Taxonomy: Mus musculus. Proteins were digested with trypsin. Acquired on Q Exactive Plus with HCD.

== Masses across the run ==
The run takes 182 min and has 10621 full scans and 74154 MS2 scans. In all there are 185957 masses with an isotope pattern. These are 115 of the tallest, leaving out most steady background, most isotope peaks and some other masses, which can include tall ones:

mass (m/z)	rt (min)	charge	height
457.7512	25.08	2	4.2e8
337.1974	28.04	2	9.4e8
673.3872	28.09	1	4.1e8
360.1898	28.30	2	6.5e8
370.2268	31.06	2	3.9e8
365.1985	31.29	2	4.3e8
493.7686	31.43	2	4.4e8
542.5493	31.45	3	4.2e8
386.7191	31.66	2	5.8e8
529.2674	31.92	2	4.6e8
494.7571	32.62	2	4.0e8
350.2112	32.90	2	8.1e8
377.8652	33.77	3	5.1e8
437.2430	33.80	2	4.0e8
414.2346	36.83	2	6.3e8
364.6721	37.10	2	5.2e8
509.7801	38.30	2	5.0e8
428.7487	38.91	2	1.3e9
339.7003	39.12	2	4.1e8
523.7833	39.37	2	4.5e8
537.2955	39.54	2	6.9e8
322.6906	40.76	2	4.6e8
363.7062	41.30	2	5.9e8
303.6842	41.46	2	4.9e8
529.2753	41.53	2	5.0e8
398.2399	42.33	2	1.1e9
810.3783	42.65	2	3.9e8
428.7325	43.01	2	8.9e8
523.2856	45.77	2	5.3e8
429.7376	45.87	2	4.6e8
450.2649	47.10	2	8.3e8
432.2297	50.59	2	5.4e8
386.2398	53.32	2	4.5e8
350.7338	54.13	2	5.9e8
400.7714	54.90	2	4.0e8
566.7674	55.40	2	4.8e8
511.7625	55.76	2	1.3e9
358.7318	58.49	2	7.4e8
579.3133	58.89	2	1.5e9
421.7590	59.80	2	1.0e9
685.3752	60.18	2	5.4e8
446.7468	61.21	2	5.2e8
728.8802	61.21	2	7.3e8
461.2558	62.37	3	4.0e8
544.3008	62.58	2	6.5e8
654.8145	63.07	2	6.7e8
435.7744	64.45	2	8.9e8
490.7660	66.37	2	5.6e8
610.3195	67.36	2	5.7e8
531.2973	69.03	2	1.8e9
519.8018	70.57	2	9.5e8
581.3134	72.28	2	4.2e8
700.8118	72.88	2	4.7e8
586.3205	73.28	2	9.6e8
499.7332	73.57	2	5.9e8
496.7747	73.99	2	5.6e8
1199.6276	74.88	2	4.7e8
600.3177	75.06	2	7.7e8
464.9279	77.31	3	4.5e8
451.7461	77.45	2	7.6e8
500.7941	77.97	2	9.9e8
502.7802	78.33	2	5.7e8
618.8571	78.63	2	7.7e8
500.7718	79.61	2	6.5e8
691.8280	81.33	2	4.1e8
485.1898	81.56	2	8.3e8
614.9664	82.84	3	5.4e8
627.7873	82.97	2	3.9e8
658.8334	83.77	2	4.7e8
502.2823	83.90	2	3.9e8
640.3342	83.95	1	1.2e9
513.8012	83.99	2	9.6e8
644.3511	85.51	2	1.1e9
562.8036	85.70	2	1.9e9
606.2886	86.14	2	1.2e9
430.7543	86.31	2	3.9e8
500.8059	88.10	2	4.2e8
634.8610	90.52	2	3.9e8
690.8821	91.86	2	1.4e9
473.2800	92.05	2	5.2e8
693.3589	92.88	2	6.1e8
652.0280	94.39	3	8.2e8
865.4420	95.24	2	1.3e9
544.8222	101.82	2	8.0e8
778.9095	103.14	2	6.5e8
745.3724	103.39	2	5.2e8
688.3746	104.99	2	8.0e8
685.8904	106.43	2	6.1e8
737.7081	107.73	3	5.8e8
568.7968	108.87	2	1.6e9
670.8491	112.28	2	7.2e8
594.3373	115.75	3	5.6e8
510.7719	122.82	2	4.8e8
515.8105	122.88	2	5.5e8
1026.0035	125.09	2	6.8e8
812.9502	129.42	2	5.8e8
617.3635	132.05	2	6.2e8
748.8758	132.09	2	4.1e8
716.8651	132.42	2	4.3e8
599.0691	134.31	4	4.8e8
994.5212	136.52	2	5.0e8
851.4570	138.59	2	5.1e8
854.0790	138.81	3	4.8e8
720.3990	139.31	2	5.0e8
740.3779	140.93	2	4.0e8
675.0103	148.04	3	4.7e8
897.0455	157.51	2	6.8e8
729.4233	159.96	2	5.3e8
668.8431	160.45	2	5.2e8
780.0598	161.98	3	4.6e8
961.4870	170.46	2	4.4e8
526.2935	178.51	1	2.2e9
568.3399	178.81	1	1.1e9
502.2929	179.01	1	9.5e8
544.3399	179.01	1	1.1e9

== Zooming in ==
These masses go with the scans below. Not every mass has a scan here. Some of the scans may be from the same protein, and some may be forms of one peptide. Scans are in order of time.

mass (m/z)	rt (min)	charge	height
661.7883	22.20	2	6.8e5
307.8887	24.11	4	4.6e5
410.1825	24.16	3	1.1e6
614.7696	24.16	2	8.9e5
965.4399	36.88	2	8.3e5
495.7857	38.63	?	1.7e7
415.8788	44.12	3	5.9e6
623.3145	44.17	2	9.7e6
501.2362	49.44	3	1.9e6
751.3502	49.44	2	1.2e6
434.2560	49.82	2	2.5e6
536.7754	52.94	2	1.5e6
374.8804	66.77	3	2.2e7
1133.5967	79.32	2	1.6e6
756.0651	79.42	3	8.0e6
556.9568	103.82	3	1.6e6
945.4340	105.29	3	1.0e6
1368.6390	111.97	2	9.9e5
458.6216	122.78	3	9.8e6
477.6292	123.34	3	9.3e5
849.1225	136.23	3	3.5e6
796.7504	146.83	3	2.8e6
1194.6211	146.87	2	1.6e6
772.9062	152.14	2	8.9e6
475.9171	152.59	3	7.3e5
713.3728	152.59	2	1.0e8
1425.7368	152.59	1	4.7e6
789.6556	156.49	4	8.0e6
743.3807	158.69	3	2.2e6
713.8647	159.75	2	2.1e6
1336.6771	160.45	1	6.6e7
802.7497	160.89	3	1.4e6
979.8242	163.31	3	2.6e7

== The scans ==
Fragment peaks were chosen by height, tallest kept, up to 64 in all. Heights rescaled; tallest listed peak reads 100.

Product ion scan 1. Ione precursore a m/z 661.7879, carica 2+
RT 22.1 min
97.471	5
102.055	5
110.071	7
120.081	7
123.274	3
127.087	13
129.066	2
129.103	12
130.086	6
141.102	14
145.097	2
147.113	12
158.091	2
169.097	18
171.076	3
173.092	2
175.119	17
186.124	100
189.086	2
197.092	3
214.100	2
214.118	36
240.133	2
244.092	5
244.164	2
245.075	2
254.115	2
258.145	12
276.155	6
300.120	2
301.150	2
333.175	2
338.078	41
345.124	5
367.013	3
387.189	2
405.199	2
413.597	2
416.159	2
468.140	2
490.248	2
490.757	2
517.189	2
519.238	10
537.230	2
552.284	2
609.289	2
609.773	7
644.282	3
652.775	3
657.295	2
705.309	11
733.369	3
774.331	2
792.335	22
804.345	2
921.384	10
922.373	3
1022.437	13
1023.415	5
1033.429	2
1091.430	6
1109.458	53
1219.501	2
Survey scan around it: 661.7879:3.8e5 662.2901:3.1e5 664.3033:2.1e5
Peptide: NVSTESGENEEK (confident)
Source protein: C-Jun-amino-terminal kinase-interacting protein 4 (Spag9, Q58A65)
Peak labels:
147.113	y1
276.155	y2
405.199	y3
519.238	y4
705.309	y6
792.335	y7
921.384	y8
1022.437	y9
1109.458	y10
214.118	b2
301.150	b3
804.345	b8
129.103	y1-H2O
130.086	y1-NH3
258.145	y2-H2O
387.189	y3-H2O
774.331	y7-H2O
197.092	b2-NH3
186.124	a2
652.775	parent-H2O++
171.076	int. ST-H2O
189.086	int. ST
244.092	int. EN
102.055	Imm-E

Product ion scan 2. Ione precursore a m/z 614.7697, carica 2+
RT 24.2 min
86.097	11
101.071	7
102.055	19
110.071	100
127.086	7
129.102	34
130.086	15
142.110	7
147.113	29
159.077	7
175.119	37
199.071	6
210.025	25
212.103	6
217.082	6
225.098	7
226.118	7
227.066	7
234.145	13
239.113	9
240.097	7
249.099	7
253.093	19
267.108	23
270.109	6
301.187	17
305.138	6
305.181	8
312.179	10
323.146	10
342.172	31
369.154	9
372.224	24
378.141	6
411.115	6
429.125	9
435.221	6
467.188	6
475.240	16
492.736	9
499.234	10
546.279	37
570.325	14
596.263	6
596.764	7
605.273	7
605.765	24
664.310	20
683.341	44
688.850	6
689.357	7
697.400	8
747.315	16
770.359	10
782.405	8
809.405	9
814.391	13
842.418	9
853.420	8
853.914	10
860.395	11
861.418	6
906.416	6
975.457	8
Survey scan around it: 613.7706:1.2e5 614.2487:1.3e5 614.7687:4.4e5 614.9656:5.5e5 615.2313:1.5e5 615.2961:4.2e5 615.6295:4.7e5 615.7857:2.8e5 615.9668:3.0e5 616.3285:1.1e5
Peptide: EDDSVHAYHR (confident)
Source protein: Endonuclease G, mitochondrial (Endog, O08600)
Peak labels:
175.119	y1
312.179	y2
475.240	y3
546.279	y4
683.341	y5
342.172	y5++
782.405	y6
435.221	y7++
492.736	y8++
227.066	b2-H2O
429.125	b4-H2O
102.055	a1
217.082	a2
605.765	parent-H2O++
110.071	Imm-H

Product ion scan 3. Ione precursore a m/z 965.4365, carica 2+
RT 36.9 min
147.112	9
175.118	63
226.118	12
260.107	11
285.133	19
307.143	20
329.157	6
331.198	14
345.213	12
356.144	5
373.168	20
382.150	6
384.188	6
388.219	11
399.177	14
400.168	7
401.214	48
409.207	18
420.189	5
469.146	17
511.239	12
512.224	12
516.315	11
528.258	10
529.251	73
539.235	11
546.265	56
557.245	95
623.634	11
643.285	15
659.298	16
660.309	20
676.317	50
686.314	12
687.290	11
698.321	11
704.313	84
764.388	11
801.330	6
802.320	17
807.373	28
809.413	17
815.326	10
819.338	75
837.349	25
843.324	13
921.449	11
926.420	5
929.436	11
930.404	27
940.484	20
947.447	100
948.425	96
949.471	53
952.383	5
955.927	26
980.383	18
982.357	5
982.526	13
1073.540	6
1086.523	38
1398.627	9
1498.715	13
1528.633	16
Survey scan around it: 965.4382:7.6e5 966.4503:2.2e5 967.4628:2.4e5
Peptide: GGSGGSTDSHHGGASYIPER isolated at M+1 (leaning)
Source protein: SH3 and multiple ankyrin repeat domains protein 1 (Shank1, D3YZU1), if the peptide is right
Peak labels:
175.118	y1
401.214	y3
764.388	y6
949.471	y9
1086.523	y10
807.373	y15++
843.324	b10
980.383	b11
1528.633	b17
384.188	y3-NH3
704.313	y13-H2O++
815.326	a10
952.383	a11
955.927	parent-H2O++

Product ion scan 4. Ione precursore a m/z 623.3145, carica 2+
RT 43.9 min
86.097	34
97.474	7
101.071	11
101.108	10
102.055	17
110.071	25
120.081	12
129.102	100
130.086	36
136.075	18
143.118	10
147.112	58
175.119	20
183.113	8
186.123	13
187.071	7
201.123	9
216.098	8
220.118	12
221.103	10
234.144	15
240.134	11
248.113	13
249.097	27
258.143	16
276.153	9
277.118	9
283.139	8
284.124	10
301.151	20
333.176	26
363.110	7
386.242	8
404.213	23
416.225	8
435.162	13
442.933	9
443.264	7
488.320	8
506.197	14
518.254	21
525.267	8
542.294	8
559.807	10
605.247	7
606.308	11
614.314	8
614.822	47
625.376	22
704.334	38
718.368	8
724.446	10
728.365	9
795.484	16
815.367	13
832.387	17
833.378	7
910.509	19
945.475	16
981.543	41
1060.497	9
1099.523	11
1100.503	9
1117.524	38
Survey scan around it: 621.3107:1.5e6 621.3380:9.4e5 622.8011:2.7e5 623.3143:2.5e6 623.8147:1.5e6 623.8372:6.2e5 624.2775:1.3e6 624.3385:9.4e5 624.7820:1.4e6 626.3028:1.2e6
Peptide: KGDLQWNAGEK (confident)
Source protein: Clathrin coat assembly protein AP180 (Snap91, Q61548)
Peak labels:
147.112	y1
276.153	y2
333.176	y3
404.213	y4
518.254	y5
704.334	y6
832.387	y7
945.475	y8
1060.497	y9
1117.524	y10
186.123	b2
301.151	b3
542.294	b5
728.365	b6
129.102	y1-H2O
130.086	y1-NH3
258.143	y2-H2O
815.367	y7-NH3
1100.503	y10-NH3
283.139	b3-H2O
284.124	b3-NH3
525.267	b5-NH3
101.108	a1
614.314	parent-H2O++
187.071	int. GE
86.097	Imm-L/I
101.071	Imm-Q
102.055	Imm-E
Looks chimeric with: QHADAVHLISR/2 at m/z 623.84, with y1 175.119, y4 488.320, y5 625.376, y6 724.446, y7 795.484, y8 910.509, y9 981.543

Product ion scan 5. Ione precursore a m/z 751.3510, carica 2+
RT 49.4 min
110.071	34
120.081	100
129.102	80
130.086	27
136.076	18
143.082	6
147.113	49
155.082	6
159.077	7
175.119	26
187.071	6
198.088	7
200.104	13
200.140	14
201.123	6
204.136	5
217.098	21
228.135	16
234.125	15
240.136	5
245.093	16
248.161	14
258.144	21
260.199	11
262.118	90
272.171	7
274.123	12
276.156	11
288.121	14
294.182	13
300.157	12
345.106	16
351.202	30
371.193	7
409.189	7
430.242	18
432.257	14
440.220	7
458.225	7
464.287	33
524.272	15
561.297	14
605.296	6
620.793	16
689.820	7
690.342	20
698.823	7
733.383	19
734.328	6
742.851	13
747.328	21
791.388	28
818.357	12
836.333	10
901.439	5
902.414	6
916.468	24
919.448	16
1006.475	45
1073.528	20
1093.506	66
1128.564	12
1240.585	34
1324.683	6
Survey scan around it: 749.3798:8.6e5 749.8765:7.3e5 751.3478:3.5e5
Peptide: FNFSSQTEEERK (fairly confident)
Source protein: Na(+)/citrate cotransporter (Slc13a5, Q67BT3)
Peak labels:
147.113	y1
432.257	y3
561.297	y4
690.342	y5
791.388	y6
919.448	y7
1006.475	y8
1093.506	y9
1240.585	y10
620.793	y10++
262.118	b2
409.189	b3
129.102	y1-H2O
130.086	y1-NH3
901.439	y7-H2O
902.414	y7-NH3
245.093	b2-NH3
234.125	a2
120.081	Imm-F

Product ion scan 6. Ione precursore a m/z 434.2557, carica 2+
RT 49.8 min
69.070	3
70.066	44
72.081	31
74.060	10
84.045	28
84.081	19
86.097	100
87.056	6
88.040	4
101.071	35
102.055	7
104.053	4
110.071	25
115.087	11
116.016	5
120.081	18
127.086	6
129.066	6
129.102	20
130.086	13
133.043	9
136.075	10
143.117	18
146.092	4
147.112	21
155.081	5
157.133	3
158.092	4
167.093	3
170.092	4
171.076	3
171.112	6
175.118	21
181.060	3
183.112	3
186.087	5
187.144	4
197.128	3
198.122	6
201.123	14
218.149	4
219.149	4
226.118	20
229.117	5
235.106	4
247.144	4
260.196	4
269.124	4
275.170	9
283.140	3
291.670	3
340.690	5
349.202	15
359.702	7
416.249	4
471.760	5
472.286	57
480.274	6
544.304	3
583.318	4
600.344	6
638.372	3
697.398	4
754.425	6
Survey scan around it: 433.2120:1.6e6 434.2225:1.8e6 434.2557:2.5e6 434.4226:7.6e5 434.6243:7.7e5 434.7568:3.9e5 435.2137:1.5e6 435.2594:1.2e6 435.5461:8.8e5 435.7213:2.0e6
Peptide: LGPQPSLR (confident)
Source protein: SH3 and multiple ankyrin repeat domains protein 1 (Shank1, D3YZU1)
Peak labels:
175.118	y1
472.286	y4
600.344	y5
697.398	y6
349.202	y6++
754.425	y7
171.112	b2
158.092	y1-NH3
583.318	y5-NH3
291.670	y5-H2O++
340.690	y6-NH3++
143.117	a2
283.140	int. GPQ
70.066	Imm-P
84.045	Imm-Q-NH3
86.097	Imm-L/I
101.071	Imm-Q

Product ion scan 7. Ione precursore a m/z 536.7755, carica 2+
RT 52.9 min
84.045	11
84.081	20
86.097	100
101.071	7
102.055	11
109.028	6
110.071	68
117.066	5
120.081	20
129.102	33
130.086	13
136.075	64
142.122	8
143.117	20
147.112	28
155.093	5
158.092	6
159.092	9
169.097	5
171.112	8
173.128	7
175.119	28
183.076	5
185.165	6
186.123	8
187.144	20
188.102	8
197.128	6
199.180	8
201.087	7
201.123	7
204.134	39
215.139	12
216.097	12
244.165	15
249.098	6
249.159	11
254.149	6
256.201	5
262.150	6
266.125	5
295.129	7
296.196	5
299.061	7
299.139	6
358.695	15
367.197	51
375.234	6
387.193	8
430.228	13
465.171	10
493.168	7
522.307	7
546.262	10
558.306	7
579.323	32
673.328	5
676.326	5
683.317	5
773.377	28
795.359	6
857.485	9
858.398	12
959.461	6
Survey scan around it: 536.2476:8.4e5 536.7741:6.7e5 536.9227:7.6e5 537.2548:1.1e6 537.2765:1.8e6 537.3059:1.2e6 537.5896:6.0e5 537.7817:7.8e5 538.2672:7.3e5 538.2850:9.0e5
Peptide: LTGGAN(deam)WQPK (fairly confident)
Source protein: Clathrin coat assembly protein AP180 (Snap91, Q61548)
Peak labels:
147.112	y1
244.165	y2
558.306	y4
673.328	y5
858.398	y8
959.461	y9
215.139	b2
129.102	y1-H2O
130.086	y1-NH3
197.128	b2-H2O
254.149	b3-H2O
683.317	b7-H2O
187.144	a2
216.097	int. TGG
84.045	Imm-Q-NH3
84.081	Imm-K-NH3
86.097	Imm-L/I
101.071	Imm-Q
159.092	Imm-W

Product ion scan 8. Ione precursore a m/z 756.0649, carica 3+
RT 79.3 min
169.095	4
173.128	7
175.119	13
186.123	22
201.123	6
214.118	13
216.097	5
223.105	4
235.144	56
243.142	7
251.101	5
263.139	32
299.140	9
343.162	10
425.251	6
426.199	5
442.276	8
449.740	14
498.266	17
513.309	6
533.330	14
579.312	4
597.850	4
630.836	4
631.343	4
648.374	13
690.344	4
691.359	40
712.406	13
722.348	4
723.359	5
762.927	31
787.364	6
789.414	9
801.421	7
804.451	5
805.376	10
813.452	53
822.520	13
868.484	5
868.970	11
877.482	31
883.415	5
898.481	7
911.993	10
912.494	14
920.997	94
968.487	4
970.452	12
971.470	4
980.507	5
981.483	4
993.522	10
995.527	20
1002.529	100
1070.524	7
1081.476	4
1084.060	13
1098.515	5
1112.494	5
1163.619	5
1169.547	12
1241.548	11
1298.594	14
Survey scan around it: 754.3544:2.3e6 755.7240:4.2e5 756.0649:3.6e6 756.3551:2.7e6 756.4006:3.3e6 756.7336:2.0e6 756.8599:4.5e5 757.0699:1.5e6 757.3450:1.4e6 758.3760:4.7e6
Peptide: VYYSQTTQTESRPLVAPGIR (confident)
Source protein: ATP-sensitive inward rectifier potassium channel 10 (Kcnj10, Q9JM63)
Peak labels:
175.119	y1
442.276	y4
513.309	y5
822.520	y8
533.330	y10++
597.850	y11++
648.374	y12++
712.406	y13++
762.927	y14++
813.452	y15++
877.482	y16++
920.997	y17++
1002.529	y18++
1084.060	y19++
263.139	b2
426.199	b3
425.251	y4-NH3
804.451	y15-H2O++
868.484	y16-H2O++
868.970	y16-NH3++
911.993	y17-H2O++
993.522	y18-H2O++
981.483	b18-NH3++
235.144	a2
169.095	int. AP
216.097	int. SQ
223.105	int. YS-CO
251.101	int. YS
912.494	y17-H2O++ M+1
Looks chimeric with: NVEAQSTEEMFVK/2 at m/z 756.36, with b2 214.118, b3 343.162, y8 970.452, y9 1098.515, y10 1169.547, y11 1298.594

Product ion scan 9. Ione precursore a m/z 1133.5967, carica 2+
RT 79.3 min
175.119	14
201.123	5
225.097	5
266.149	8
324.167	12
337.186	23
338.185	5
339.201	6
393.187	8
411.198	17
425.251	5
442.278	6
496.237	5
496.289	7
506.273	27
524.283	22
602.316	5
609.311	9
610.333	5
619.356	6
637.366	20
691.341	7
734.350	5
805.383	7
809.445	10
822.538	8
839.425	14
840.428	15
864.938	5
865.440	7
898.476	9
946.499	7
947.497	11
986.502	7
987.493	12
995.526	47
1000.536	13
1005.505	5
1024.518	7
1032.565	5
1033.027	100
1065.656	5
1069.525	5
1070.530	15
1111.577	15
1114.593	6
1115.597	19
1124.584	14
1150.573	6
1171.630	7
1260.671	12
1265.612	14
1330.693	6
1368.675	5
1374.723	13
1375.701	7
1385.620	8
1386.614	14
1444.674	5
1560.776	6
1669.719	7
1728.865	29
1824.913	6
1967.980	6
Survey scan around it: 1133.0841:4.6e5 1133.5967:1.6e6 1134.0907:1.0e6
Peptide: VYYSQTTQTESRPLVAPGIR (tentative)
Source protein: ATP-sensitive inward rectifier potassium channel 10 (Kcnj10, Q9JM63), if the peptide is right
Peak labels:
175.119	y1
442.278	y4
1065.656	y10
1444.674	b12
1824.913	b16
425.251	y4-NH3
496.289	y5-NH3
1124.584	parent-H2O++

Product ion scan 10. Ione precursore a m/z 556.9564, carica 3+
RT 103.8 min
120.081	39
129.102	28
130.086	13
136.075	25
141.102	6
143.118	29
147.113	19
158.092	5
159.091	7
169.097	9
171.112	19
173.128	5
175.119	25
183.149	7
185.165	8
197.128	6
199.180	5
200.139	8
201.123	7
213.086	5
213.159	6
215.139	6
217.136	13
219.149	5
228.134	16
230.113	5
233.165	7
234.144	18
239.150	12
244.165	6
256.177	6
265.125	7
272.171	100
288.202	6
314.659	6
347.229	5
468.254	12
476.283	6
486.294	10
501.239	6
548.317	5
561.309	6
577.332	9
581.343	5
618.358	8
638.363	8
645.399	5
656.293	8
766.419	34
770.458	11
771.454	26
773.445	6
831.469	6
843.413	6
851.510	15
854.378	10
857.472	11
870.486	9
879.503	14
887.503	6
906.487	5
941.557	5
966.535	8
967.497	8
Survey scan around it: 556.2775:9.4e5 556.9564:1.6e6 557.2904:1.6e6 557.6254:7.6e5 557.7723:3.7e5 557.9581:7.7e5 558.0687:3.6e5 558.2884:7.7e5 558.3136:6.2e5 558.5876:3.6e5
Peptide: GLTPLFHTAMVGGDPR (fairly confident)
Source protein: SH3 and multiple ankyrin repeat domains protein 1 (Shank1, D3YZU1)
Peak labels:
175.119	y1
272.171	y2
501.239	y5
171.112	b2
766.419	b7
158.092	y1-NH3
143.118	a2
244.165	a3
120.081	Imm-F

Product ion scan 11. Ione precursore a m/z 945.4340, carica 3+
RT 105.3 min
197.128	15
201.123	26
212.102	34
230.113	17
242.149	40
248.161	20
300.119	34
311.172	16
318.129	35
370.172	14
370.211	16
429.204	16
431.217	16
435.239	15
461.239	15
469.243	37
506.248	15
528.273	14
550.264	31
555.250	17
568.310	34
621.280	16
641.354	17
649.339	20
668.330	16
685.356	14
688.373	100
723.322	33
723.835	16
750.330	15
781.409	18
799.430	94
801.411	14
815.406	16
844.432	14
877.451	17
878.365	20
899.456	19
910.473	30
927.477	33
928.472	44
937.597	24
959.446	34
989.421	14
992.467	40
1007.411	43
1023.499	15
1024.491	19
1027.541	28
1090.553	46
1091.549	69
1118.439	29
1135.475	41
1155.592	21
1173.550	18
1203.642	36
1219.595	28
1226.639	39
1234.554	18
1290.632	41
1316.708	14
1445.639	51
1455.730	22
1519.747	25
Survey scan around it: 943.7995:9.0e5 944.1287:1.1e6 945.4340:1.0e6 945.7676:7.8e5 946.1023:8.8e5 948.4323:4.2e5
Peptide: TSELPGSQVVFEDPNVQEQEDEETK (confident)
Source protein: Na(+)/citrate cotransporter (Slc13a5, Q67BT3)
Peak labels:
248.161	y2
506.248	y4
621.280	y5
750.330	y6
878.365	y7
1007.411	y8
1135.475	y9
1234.554	y10
1445.639	y12
723.322	y12++
318.129	b3
431.217	b4
528.273	b5
899.456	b9
989.421	y8-H2O
1118.439	y9-NH3
300.119	b3-H2O
311.172	int. PNV
370.172	int. PGSQ
469.243	int. PGSQV
568.310	int. PGSQVV

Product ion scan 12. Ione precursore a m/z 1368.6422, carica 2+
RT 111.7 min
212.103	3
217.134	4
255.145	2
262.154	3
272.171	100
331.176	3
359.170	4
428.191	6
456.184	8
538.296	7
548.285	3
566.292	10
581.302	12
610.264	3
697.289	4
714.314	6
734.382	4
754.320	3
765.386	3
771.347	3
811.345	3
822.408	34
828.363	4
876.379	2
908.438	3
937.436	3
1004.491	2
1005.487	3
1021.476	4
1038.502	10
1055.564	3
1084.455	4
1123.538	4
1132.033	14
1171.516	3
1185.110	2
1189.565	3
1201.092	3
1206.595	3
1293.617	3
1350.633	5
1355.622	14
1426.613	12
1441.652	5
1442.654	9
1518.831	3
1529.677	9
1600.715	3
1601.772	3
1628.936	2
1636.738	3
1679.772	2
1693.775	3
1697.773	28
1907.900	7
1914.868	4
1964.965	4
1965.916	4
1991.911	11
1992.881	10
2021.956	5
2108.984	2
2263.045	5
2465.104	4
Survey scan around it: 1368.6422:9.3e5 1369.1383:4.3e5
Peptide: GGPFNPGSGGPLPASSPSSFDGPSPPDPR isolated at M+1 (confident)
Source protein: SH3 and multiple ankyrin repeat domains protein 1 (Shank1, D3YZU1)
Peak labels:
272.171	y2
581.302	y5
765.386	y7
822.408	y8
937.436	y9
1355.622	y13
1442.654	y14
1529.677	y15
1600.715	y16
1697.773	y17
1907.900	y19
2021.956	y21
2108.984	y22
2263.045	y24
1132.033	y24++
212.103	b3
359.170	b4
714.314	b8
771.347	b9
828.363	b10
1038.502	b12
1206.595	b14
1293.617	b15
255.145	y2-NH3
1679.772	y17-H2O
456.184	b5-NH3
610.264	b7-NH3
697.289	b8-NH3
754.320	b9-NH3
811.345	b10-NH3
1021.476	b12-NH3
1189.565	b14-NH3
331.176	a4

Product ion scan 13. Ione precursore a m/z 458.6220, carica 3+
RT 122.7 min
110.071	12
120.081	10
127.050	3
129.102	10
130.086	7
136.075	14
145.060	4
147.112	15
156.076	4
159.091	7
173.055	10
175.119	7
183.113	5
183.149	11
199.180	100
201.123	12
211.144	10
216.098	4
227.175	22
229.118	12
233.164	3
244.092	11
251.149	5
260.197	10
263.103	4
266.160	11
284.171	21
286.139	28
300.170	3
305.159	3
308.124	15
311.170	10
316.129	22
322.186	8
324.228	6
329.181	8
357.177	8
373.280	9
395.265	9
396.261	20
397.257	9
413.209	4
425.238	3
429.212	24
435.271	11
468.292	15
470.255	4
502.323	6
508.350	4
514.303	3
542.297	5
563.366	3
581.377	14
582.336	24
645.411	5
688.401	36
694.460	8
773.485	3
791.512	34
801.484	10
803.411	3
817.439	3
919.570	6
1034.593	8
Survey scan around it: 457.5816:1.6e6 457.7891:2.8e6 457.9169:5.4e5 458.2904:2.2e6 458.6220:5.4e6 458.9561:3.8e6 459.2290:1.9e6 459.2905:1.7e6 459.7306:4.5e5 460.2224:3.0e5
Peptide: LLLDGAPLIAIHK (confident)
Source protein: Haloacid dehalogenase-like hydrolase domain-containing protein 2 (Hdhd2, Q3UGR5)
Peak labels:
147.112	y1
284.171	y2
397.257	y3
468.292	y4
581.377	y5
694.460	y6
791.512	y7
396.261	y7++
919.570	y9
1034.593	y10
227.175	b2
129.102	y1-H2O
130.086	y1-NH3
266.160	y2-H2O
199.180	a2
244.092	int. DGA
286.139	int. LDG
322.186	int. AIH
324.228	int. PLI
357.177	int. LDGA
395.265	int. APLI
435.271	int. IAIH
508.350	int. PLIAI
645.411	int. PLIAIH
110.071	Imm-H

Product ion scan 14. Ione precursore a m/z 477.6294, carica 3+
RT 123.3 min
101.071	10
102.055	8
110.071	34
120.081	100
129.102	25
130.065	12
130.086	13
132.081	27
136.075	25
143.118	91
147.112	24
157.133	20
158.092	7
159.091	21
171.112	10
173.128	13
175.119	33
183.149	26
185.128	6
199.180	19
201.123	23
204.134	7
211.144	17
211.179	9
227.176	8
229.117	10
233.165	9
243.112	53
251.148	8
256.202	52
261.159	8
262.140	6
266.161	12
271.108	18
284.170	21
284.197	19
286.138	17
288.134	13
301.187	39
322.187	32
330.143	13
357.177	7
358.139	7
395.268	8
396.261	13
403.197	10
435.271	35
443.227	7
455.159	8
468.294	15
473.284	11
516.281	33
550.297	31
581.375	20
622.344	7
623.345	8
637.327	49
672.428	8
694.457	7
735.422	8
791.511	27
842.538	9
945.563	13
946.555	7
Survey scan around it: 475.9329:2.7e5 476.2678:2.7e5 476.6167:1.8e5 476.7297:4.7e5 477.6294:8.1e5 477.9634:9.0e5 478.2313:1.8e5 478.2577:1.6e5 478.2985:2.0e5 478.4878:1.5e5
Against scan 13, the neutral mass is about 57.02 Da heavier. Recurring here: scan 13's y1, y2, y4, y5, y6, y7 and y7++. Shifted by that mass: scan 13's b2 to 284.197.
Peptide: (cam)-LLLDGAPLIAIHK (fairly confident)
Source protein: Haloacid dehalogenase-like hydrolase domain-containing protein 2 (Hdhd2, Q3UGR5)
Peak labels:
147.112	y1
284.170	y2
468.294	y4
581.375	y5
694.457	y6
791.511	y7
396.261	y7++
171.112	b1
284.197	b2
129.102	y1-H2O
130.086	y1-NH3
266.161	y2-H2O
622.344	b6-H2O
945.563	b9-H2O
143.118	a1
256.202	a2
286.138	int. LDG
322.187	int. AIH
357.177	int. LDGA
435.271	int. IAIH
110.071	Imm-H

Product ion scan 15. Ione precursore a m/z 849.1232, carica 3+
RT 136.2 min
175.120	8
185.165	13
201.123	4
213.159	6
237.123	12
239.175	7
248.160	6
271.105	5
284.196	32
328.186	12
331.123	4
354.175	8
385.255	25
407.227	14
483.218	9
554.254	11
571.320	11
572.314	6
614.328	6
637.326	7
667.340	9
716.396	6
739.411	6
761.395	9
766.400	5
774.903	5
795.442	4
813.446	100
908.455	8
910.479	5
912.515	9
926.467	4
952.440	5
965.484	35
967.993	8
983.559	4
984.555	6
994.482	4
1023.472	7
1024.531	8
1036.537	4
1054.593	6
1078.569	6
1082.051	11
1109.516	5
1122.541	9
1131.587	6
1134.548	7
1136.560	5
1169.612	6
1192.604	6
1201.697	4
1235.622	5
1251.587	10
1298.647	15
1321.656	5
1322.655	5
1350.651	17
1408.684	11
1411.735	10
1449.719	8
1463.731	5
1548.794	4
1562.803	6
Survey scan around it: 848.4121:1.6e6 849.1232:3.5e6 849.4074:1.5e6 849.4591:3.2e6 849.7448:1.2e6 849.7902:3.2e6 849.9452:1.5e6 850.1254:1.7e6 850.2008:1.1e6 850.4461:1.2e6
Peptide: AVLVDLN(deam)GTLHIEDAAVPGAQEALK (confident)
Source protein: Haloacid dehalogenase-like hydrolase domain-containing protein 2 (Hdhd2, Q3UGR5)
Peak labels:
716.396	y7
813.446	y8
407.227	y8++
912.515	y9
983.559	y10
1054.593	y11
1169.612	y12
1298.647	y13
1411.735	y14
1548.794	y15
774.903	y15++
910.479	y18++
967.993	y19++
1024.531	y20++
1082.051	y21++
1131.587	y22++
284.196	b3
1562.803	b15
795.442	y8-H2O
766.400	b8-NH3
185.165	int. VL-CO
213.159	int. VL
328.186	int. LVD
354.175	int. PGAQ
483.218	int. PGAQE
554.254	int. PGAQEA

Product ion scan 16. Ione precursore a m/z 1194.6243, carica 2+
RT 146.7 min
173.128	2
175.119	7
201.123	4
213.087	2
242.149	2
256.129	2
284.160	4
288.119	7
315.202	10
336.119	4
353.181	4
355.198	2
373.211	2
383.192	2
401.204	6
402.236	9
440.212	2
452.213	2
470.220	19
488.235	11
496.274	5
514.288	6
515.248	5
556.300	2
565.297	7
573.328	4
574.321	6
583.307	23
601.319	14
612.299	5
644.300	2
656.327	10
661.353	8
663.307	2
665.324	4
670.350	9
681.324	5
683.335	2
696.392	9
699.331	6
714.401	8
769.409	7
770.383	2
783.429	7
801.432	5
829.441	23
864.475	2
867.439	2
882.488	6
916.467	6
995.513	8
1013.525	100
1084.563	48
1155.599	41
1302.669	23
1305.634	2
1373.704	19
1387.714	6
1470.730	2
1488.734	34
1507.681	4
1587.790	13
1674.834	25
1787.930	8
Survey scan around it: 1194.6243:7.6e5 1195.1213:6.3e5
Peptide: SLTADLLSVDAFAAPSPASTASPAK (confident)
Source protein: Clathrin coat assembly protein AP180 (Snap91, Q61548)
Peak labels:
315.202	y3
402.236	y4
574.321	y6
661.353	y7
829.441	y9
916.467	y10
1013.525	y11
1084.563	y12
1155.599	y13
1302.669	y14
1373.704	y15
1488.734	y16
1587.790	y17
1674.834	y18
1787.930	y19
201.123	b2
373.211	b4
488.235	b5
601.319	b6
714.401	b7
801.432	b8
995.513	y11-H2O
1470.730	y16-H2O
284.160	b3-H2O
355.198	b4-H2O
470.220	b5-H2O
583.307	b6-H2O
696.392	b7-H2O
783.429	b8-H2O
882.488	b9-H2O
173.128	a2
573.328	a6
256.129	int. APS
288.119	int. TAD
353.181	int. APSP
401.204	int. LTAD
440.212	int. PSPAS
515.248	int. PASTAS

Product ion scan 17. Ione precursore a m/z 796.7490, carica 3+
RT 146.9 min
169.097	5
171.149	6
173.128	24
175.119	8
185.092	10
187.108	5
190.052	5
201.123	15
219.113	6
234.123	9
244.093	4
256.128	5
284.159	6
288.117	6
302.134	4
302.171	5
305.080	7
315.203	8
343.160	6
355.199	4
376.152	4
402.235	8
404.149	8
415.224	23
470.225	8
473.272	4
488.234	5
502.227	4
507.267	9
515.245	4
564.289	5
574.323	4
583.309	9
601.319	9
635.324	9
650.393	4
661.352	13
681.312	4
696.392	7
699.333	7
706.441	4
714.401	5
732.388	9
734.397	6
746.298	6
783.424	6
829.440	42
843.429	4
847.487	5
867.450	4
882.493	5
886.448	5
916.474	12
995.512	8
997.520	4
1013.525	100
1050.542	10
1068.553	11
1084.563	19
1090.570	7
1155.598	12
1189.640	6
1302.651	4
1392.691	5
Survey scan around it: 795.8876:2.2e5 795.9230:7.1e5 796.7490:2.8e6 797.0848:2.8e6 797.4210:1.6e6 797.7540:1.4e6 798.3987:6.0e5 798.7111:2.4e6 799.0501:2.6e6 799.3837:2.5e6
The same neutral mass as scan 16, at another charge and at about the same time. Recurring here: scan 16's y4, y6, y7, y9, y10, y11, y12 and y13.
Peptide: SLTADLLSVDAFAAPSPASTASPAK (confident)
Source protein: Clathrin coat assembly protein AP180 (Snap91, Q61548)
Peak labels:
315.203	y3
402.235	y4
473.272	y5
574.323	y6
661.352	y7
732.388	y8
829.440	y9
415.224	y9++
916.474	y10
1013.525	y11
507.267	y11++
1084.563	y12
1155.598	y13
201.123	b2
302.171	b3
488.234	b5
601.319	b6
714.401	b7
995.512	y11-H2O
284.159	b3-H2O
355.199	b4-H2O
470.225	b5-H2O
583.309	b6-H2O
696.392	b7-H2O
783.424	b8-H2O
882.493	b9-H2O
997.520	b10-H2O
1068.553	b11-H2O
173.128	a2
169.097	int. AP
185.092	int. PS
187.108	int. SV
219.113	int. AF
256.128	int. APS
288.117	int. TAD
302.134	int. SVD
343.160	int. SPAS
515.245	int. PASTAS

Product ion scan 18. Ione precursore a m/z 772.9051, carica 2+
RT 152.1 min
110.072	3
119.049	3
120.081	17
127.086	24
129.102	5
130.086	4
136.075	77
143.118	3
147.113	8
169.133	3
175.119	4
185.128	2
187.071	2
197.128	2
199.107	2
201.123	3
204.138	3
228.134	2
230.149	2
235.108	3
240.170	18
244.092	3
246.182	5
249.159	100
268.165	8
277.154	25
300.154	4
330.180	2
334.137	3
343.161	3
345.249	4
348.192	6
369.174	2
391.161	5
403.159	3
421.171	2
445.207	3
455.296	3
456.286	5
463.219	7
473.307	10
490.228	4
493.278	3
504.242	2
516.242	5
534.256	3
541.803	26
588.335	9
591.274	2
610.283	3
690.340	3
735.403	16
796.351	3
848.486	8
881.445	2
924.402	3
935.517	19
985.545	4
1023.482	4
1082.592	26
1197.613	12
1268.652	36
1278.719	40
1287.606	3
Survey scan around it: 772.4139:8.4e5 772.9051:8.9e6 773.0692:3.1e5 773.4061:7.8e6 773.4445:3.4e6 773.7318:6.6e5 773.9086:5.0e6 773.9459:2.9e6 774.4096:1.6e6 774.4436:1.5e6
Peptide: YIADFSLFDQVVK (confident)
Source protein: ATP-sensitive inward rectifier potassium channel 10 (Kcnj10, Q9JM63)
Peak labels:
147.113	y1
246.182	y2
345.249	y3
473.307	y4
588.335	y5
735.403	y6
848.486	y7
935.517	y8
1082.592	y9
541.803	y9++
1197.613	y10
1268.652	y11
277.154	b2
348.192	b3
463.219	b4
610.283	b5
129.102	y1-H2O
130.086	y1-NH3
455.296	y4-H2O
456.286	y4-NH3
330.180	b3-H2O
445.207	b4-H2O
249.159	a2
185.128	int. IA
187.071	int. AD
201.123	int. SL
228.134	int. QV
235.108	int. FS
244.092	int. DQ
300.154	int. IAD
334.137	int. ADF
343.161	int. DQV
391.161	int. FDQ
421.171	int. ADFS
490.228	int. FDQV
504.242	int. LFDQ
120.081	Imm-F
136.075	Imm-Y

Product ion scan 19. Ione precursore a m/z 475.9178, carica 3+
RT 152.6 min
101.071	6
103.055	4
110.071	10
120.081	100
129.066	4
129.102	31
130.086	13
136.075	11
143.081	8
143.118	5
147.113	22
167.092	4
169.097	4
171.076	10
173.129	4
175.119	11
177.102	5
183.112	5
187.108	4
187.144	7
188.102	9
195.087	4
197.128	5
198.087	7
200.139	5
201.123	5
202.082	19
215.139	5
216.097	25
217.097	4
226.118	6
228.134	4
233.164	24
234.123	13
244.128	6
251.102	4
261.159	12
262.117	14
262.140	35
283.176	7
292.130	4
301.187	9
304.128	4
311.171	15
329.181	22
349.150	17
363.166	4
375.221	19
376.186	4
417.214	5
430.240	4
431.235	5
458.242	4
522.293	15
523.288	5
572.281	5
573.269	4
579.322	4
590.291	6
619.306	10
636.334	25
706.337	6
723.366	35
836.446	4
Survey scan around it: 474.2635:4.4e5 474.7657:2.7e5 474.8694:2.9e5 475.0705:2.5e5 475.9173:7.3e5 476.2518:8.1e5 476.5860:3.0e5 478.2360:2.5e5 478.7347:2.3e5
Peptide: NTLFNLSNFLDK (confident)
Source protein: Clathrin coat assembly protein AP180 (Snap91, Q61548) (or a close relative)
Peak labels:
147.113	y1
262.140	y2
375.221	y3
522.293	y4
636.334	y5
723.366	y6
836.446	y7
216.097	b2
329.181	b3
590.291	b5
129.102	y1-H2O
130.086	y1-NH3
244.128	y2-H2O
619.306	y5-NH3
706.337	y6-NH3
198.087	b2-H2O
311.171	b3-H2O
458.242	b4-H2O
572.281	b5-H2O
573.269	b5-NH3
188.102	a2
301.187	a3
173.129	int. LS-CO
183.112	int. LS-H2O
187.144	int. TL-CO
197.128	int. TL-H2O
200.139	int. NL-CO
201.123	int. LS
202.082	int. SN
215.139	int. TL
228.134	int. NL
233.164	int. LF-CO
234.123	int. FN-CO
261.159	int. LF
262.117	int. FN
349.150	int. SNF
376.186	int. FLD
120.081	Imm-F

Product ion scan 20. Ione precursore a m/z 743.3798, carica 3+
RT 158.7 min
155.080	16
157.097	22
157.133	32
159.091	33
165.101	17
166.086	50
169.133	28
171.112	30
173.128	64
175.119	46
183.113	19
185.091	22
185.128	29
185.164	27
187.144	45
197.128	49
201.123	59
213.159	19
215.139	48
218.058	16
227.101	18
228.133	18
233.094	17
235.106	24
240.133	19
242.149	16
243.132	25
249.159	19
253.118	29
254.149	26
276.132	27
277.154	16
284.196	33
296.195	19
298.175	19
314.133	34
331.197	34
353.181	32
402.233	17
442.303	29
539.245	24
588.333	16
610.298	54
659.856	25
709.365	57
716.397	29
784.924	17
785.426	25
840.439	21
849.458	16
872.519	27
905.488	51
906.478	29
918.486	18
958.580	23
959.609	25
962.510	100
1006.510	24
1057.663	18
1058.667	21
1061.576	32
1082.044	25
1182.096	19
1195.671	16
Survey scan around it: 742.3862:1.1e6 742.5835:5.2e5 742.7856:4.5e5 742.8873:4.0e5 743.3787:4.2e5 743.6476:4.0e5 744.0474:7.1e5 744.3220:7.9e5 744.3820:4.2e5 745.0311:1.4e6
Peptide: TLTMVSLGC(cam)GFVGPVVGGWYK (fairly confident)
Source protein: Mitochondrial inner membrane protein Mpv17 (Mpv17, P19258)
Peak labels:
610.298	y5
709.365	y6
905.488	y8
962.510	y9
1061.576	y10
215.139	b2
197.128	b2-H2O
298.175	b3-H2O
785.426	b8-H2O
187.144	a2
254.149	int. VGP
296.195	int. PVV
159.091	Imm-W

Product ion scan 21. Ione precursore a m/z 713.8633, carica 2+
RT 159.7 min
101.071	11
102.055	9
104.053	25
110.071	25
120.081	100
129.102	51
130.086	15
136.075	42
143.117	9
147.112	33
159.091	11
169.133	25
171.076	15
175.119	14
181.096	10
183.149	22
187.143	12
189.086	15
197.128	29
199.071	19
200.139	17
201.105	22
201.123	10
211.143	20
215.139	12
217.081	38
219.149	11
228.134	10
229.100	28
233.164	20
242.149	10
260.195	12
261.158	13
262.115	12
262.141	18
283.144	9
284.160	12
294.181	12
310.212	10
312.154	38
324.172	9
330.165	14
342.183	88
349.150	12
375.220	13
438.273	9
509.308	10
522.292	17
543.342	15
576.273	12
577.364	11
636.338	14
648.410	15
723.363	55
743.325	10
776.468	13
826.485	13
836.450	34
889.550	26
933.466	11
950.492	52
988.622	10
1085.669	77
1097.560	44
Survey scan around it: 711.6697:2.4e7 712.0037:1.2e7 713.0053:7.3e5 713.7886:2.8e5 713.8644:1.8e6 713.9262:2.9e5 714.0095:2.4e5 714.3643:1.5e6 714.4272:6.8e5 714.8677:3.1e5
Compared with scan 19, this peptide measures about 0.98 Da heavier. Recurring here: that scan's y1, y2, y3, y4, y5, y6 and y7. Shifted by that mass: that scan's b2 to 217.081, b3 to 330.165.
Peptide: N(deam)TLFNLSNFLDK (confident)
Source protein: Clathrin coat assembly protein AP180 (Snap91, Q61548) (or a close relative)
Peak labels:
147.112	y1
262.141	y2
375.220	y3
522.292	y4
636.338	y5
723.363	y6
836.450	y7
950.492	y8
1097.560	y9
217.081	b2
330.165	b3
129.102	y1-H2O
130.086	y1-NH3
933.466	y8-NH3
199.071	b2-H2O
312.154	b3-H2O
189.086	a2
349.150	int. SNF
120.081	Imm-F

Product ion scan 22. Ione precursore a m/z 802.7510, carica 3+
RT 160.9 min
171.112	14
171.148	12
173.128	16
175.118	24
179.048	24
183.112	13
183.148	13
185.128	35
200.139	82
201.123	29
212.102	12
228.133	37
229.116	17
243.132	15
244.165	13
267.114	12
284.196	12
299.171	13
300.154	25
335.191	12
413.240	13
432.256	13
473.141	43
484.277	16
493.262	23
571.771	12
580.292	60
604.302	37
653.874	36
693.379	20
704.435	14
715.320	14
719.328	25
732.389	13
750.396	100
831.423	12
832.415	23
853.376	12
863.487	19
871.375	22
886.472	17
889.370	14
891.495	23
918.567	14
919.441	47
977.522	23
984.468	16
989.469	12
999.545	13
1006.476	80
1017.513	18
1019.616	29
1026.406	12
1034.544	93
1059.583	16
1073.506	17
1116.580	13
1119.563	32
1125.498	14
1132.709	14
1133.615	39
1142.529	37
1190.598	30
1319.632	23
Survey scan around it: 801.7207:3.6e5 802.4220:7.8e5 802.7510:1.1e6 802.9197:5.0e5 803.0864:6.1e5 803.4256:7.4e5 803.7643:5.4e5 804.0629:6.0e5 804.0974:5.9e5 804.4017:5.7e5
Peptide: GLGSD(cam)LDSSLASLVGNLGISGTTSK (doubtful); GLGSDLD(cam)SSLASLVGNLGISGTTSK (doubtful); (cam)-GLGSDLDSSLASLVGNLGISGTTSK (doubtful)
Source protein: Clathrin coat assembly protein AP180 (Snap91, Q61548), if the peptide is right
Peak labels (best match):
335.191	y3
493.262	y5
580.292	y6
693.379	y7
750.396	y8
863.487	y9
977.522	y10
1034.544	y11
1133.615	y12
171.112	b2
228.133	b3
715.320	b7
1073.506	b11
732.389	y8-H2O
1017.513	y11-NH3
1116.580	y12-NH3
871.375	b9-H2O
984.468	b10-H2O
1142.529	b12-H2O
200.139	a3
173.128	int. SL-CO
183.112	int. SL-H2O
185.128	int. LA
201.123	int. SL
229.116	int. LD
284.196	int. LGI

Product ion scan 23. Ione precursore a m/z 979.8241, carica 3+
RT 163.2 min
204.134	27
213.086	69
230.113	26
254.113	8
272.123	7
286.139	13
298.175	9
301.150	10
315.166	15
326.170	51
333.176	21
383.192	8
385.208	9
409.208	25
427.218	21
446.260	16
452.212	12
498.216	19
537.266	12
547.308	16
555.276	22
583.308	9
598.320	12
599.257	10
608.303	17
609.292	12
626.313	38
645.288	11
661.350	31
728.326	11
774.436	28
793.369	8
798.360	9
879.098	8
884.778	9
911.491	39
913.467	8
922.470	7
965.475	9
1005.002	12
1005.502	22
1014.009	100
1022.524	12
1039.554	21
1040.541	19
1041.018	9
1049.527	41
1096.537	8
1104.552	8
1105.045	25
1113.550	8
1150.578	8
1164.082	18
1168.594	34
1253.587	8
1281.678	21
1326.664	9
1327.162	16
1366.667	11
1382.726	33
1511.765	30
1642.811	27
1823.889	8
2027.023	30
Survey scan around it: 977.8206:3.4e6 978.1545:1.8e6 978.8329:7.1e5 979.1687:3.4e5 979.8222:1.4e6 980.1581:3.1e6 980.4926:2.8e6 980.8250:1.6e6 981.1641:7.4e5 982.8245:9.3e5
Peptide: GDIPDLTQAPSSLMETLEQHLNTLEGK (confident)
Source protein: Clathrin coat assembly protein AP180 (Snap91, Q61548)
Peak labels:
204.134	y2
333.176	y3
446.260	y4
547.308	y5
661.350	y6
774.436	y7
911.491	y8
1039.554	y9
1168.594	y10
1281.678	y11
1382.726	y12
1511.765	y13
1642.811	y14
965.475	y17++
2027.023	y18
1014.009	y18++
1049.527	y19++
1113.550	y20++
1164.082	y21++
1326.664	y24++
884.778	y24+++
922.470	y25+++
286.139	b3
383.192	b4
498.216	b5
315.166	y3-H2O
1022.524	y9-NH3
1150.578	y10-H2O
1005.002	y18-H2O++
1005.502	y18-NH3++
1041.018	y19-NH3++
1104.552	y20-H2O++
1105.045	y20-NH3++
213.086	int. PD
230.113	int. TQ
254.113	int. PSS-H2O
272.123	int. PSS
301.150	int. TQA
326.170	int. DIP
385.208	int. PSSL
427.218	int. PDLT
555.276	int. PDLTQ
626.313	int. PDLTQA
645.288	int. PSSLME
1327.162	y24++ M+1

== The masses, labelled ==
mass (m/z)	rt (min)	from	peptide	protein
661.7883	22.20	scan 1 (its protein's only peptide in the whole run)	NVSTESGENEEK	Spag9 (rests on one peptide)
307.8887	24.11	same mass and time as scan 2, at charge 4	EDDSVHAYHR	Endog
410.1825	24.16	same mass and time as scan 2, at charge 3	EDDSVHAYHR	Endog
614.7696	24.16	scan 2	EDDSVHAYHR	Endog
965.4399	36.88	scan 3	GGSGGSTDSHHGGASYIPER isolated at M+1 (uncertain)	Shank1, if the peptide is right
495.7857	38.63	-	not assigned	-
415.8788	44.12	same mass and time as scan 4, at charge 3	KGDLQWNAGEK	Snap91
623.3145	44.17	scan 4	KGDLQWNAGEK	Snap91
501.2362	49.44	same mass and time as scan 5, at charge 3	FNFSSQTEEERK	Slc13a5
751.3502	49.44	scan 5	FNFSSQTEEERK	Slc13a5
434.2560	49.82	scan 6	LGPQPSLR	Shank1
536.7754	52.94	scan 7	LTGGAN(deam)WQPK	Snap91
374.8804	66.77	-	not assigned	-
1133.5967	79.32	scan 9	VYYSQTTQTESRPLVAPGIR (uncertain)	Kcnj10, if the peptide is right
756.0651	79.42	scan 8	VYYSQTTQTESRPLVAPGIR	Kcnj10
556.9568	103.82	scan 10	GLTPLFHTAMVGGDPR	Shank1
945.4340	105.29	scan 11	TSELPGSQVVFEDPNVQEQEDEETK	Slc13a5
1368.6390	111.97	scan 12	GGPFNPGSGGPLPASSPSSFDGPSPPDPR isolated at M+1	Shank1
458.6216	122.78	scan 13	LLLDGAPLIAIHK	Hdhd2
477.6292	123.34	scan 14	(cam)-LLLDGAPLIAIHK	Hdhd2
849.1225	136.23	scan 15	AVLVDLN(deam)GTLHIEDAAVPGAQEALK	Hdhd2
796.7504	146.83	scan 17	SLTADLLSVDAFAAPSPASTASPAK	Snap91
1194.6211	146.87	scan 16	SLTADLLSVDAFAAPSPASTASPAK	Snap91
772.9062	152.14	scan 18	YIADFSLFDQVVK	Kcnj10
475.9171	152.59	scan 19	NTLFNLSNFLDK	Snap91 (or a close relative)
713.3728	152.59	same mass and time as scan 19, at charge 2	NTLFNLSNFLDK	Snap91 (or a close relative)
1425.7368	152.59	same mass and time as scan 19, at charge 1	NTLFNLSNFLDK	Snap91 (or a close relative)
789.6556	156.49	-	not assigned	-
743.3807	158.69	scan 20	TLTMVSLGC(cam)GFVGPVVGGWYK	Mpv17
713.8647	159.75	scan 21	N(deam)TLFNLSNFLDK	Snap91 (or a close relative)
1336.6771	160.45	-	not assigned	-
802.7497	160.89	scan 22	GLGSD(cam)LDSSLASLVGNLGISGTTSK (only a guess)	Snap91, if the peptide is right
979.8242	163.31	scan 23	GDIPDLTQAPSSLMETLEQHLNTLEGK	Snap91

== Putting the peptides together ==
- Scans 4, 7, 16, 17, 19, 21 and 23: 5 peptides of Clathrin coat assembly protein AP180 (Snap91, Q61548). These scans cover residues 101-112, 262-288, 606-630, 775-785 and 787-796 of its 901 residues. 1 of the peptides could also come from a close relative. Scan 22 may belong here too.
- Scans 5 and 11: 2 peptides of Na(+)/citrate cotransporter (Slc13a5, Q67BT3). These scans cover residues 181-205 and 381-392 of its 572 residues.
- Scans 6, 10 and 12: 3 peptides of SH3 and multiple ankyrin repeat domains protein 1 (Shank1, D3YZU1). These scans cover residues 280-295, 959-987 and 1049-1056 of its 2167 residues. Scan 3 may belong here too.
- Scans 8 and 18: 2 peptides of ATP-sensitive inward rectifier potassium channel 10 (Kcnj10, Q9JM63). These scans cover residues 7-26 and 323-335 of its 379 residues. Scan 9 may belong here too.
- Scans 13, 14 and 15: 2 peptides of Haloacid dehalogenase-like hydrolase domain-containing protein 2 (Hdhd2, Q3UGR5). These scans cover residues 9-33 and 133-145 of its 259 residues.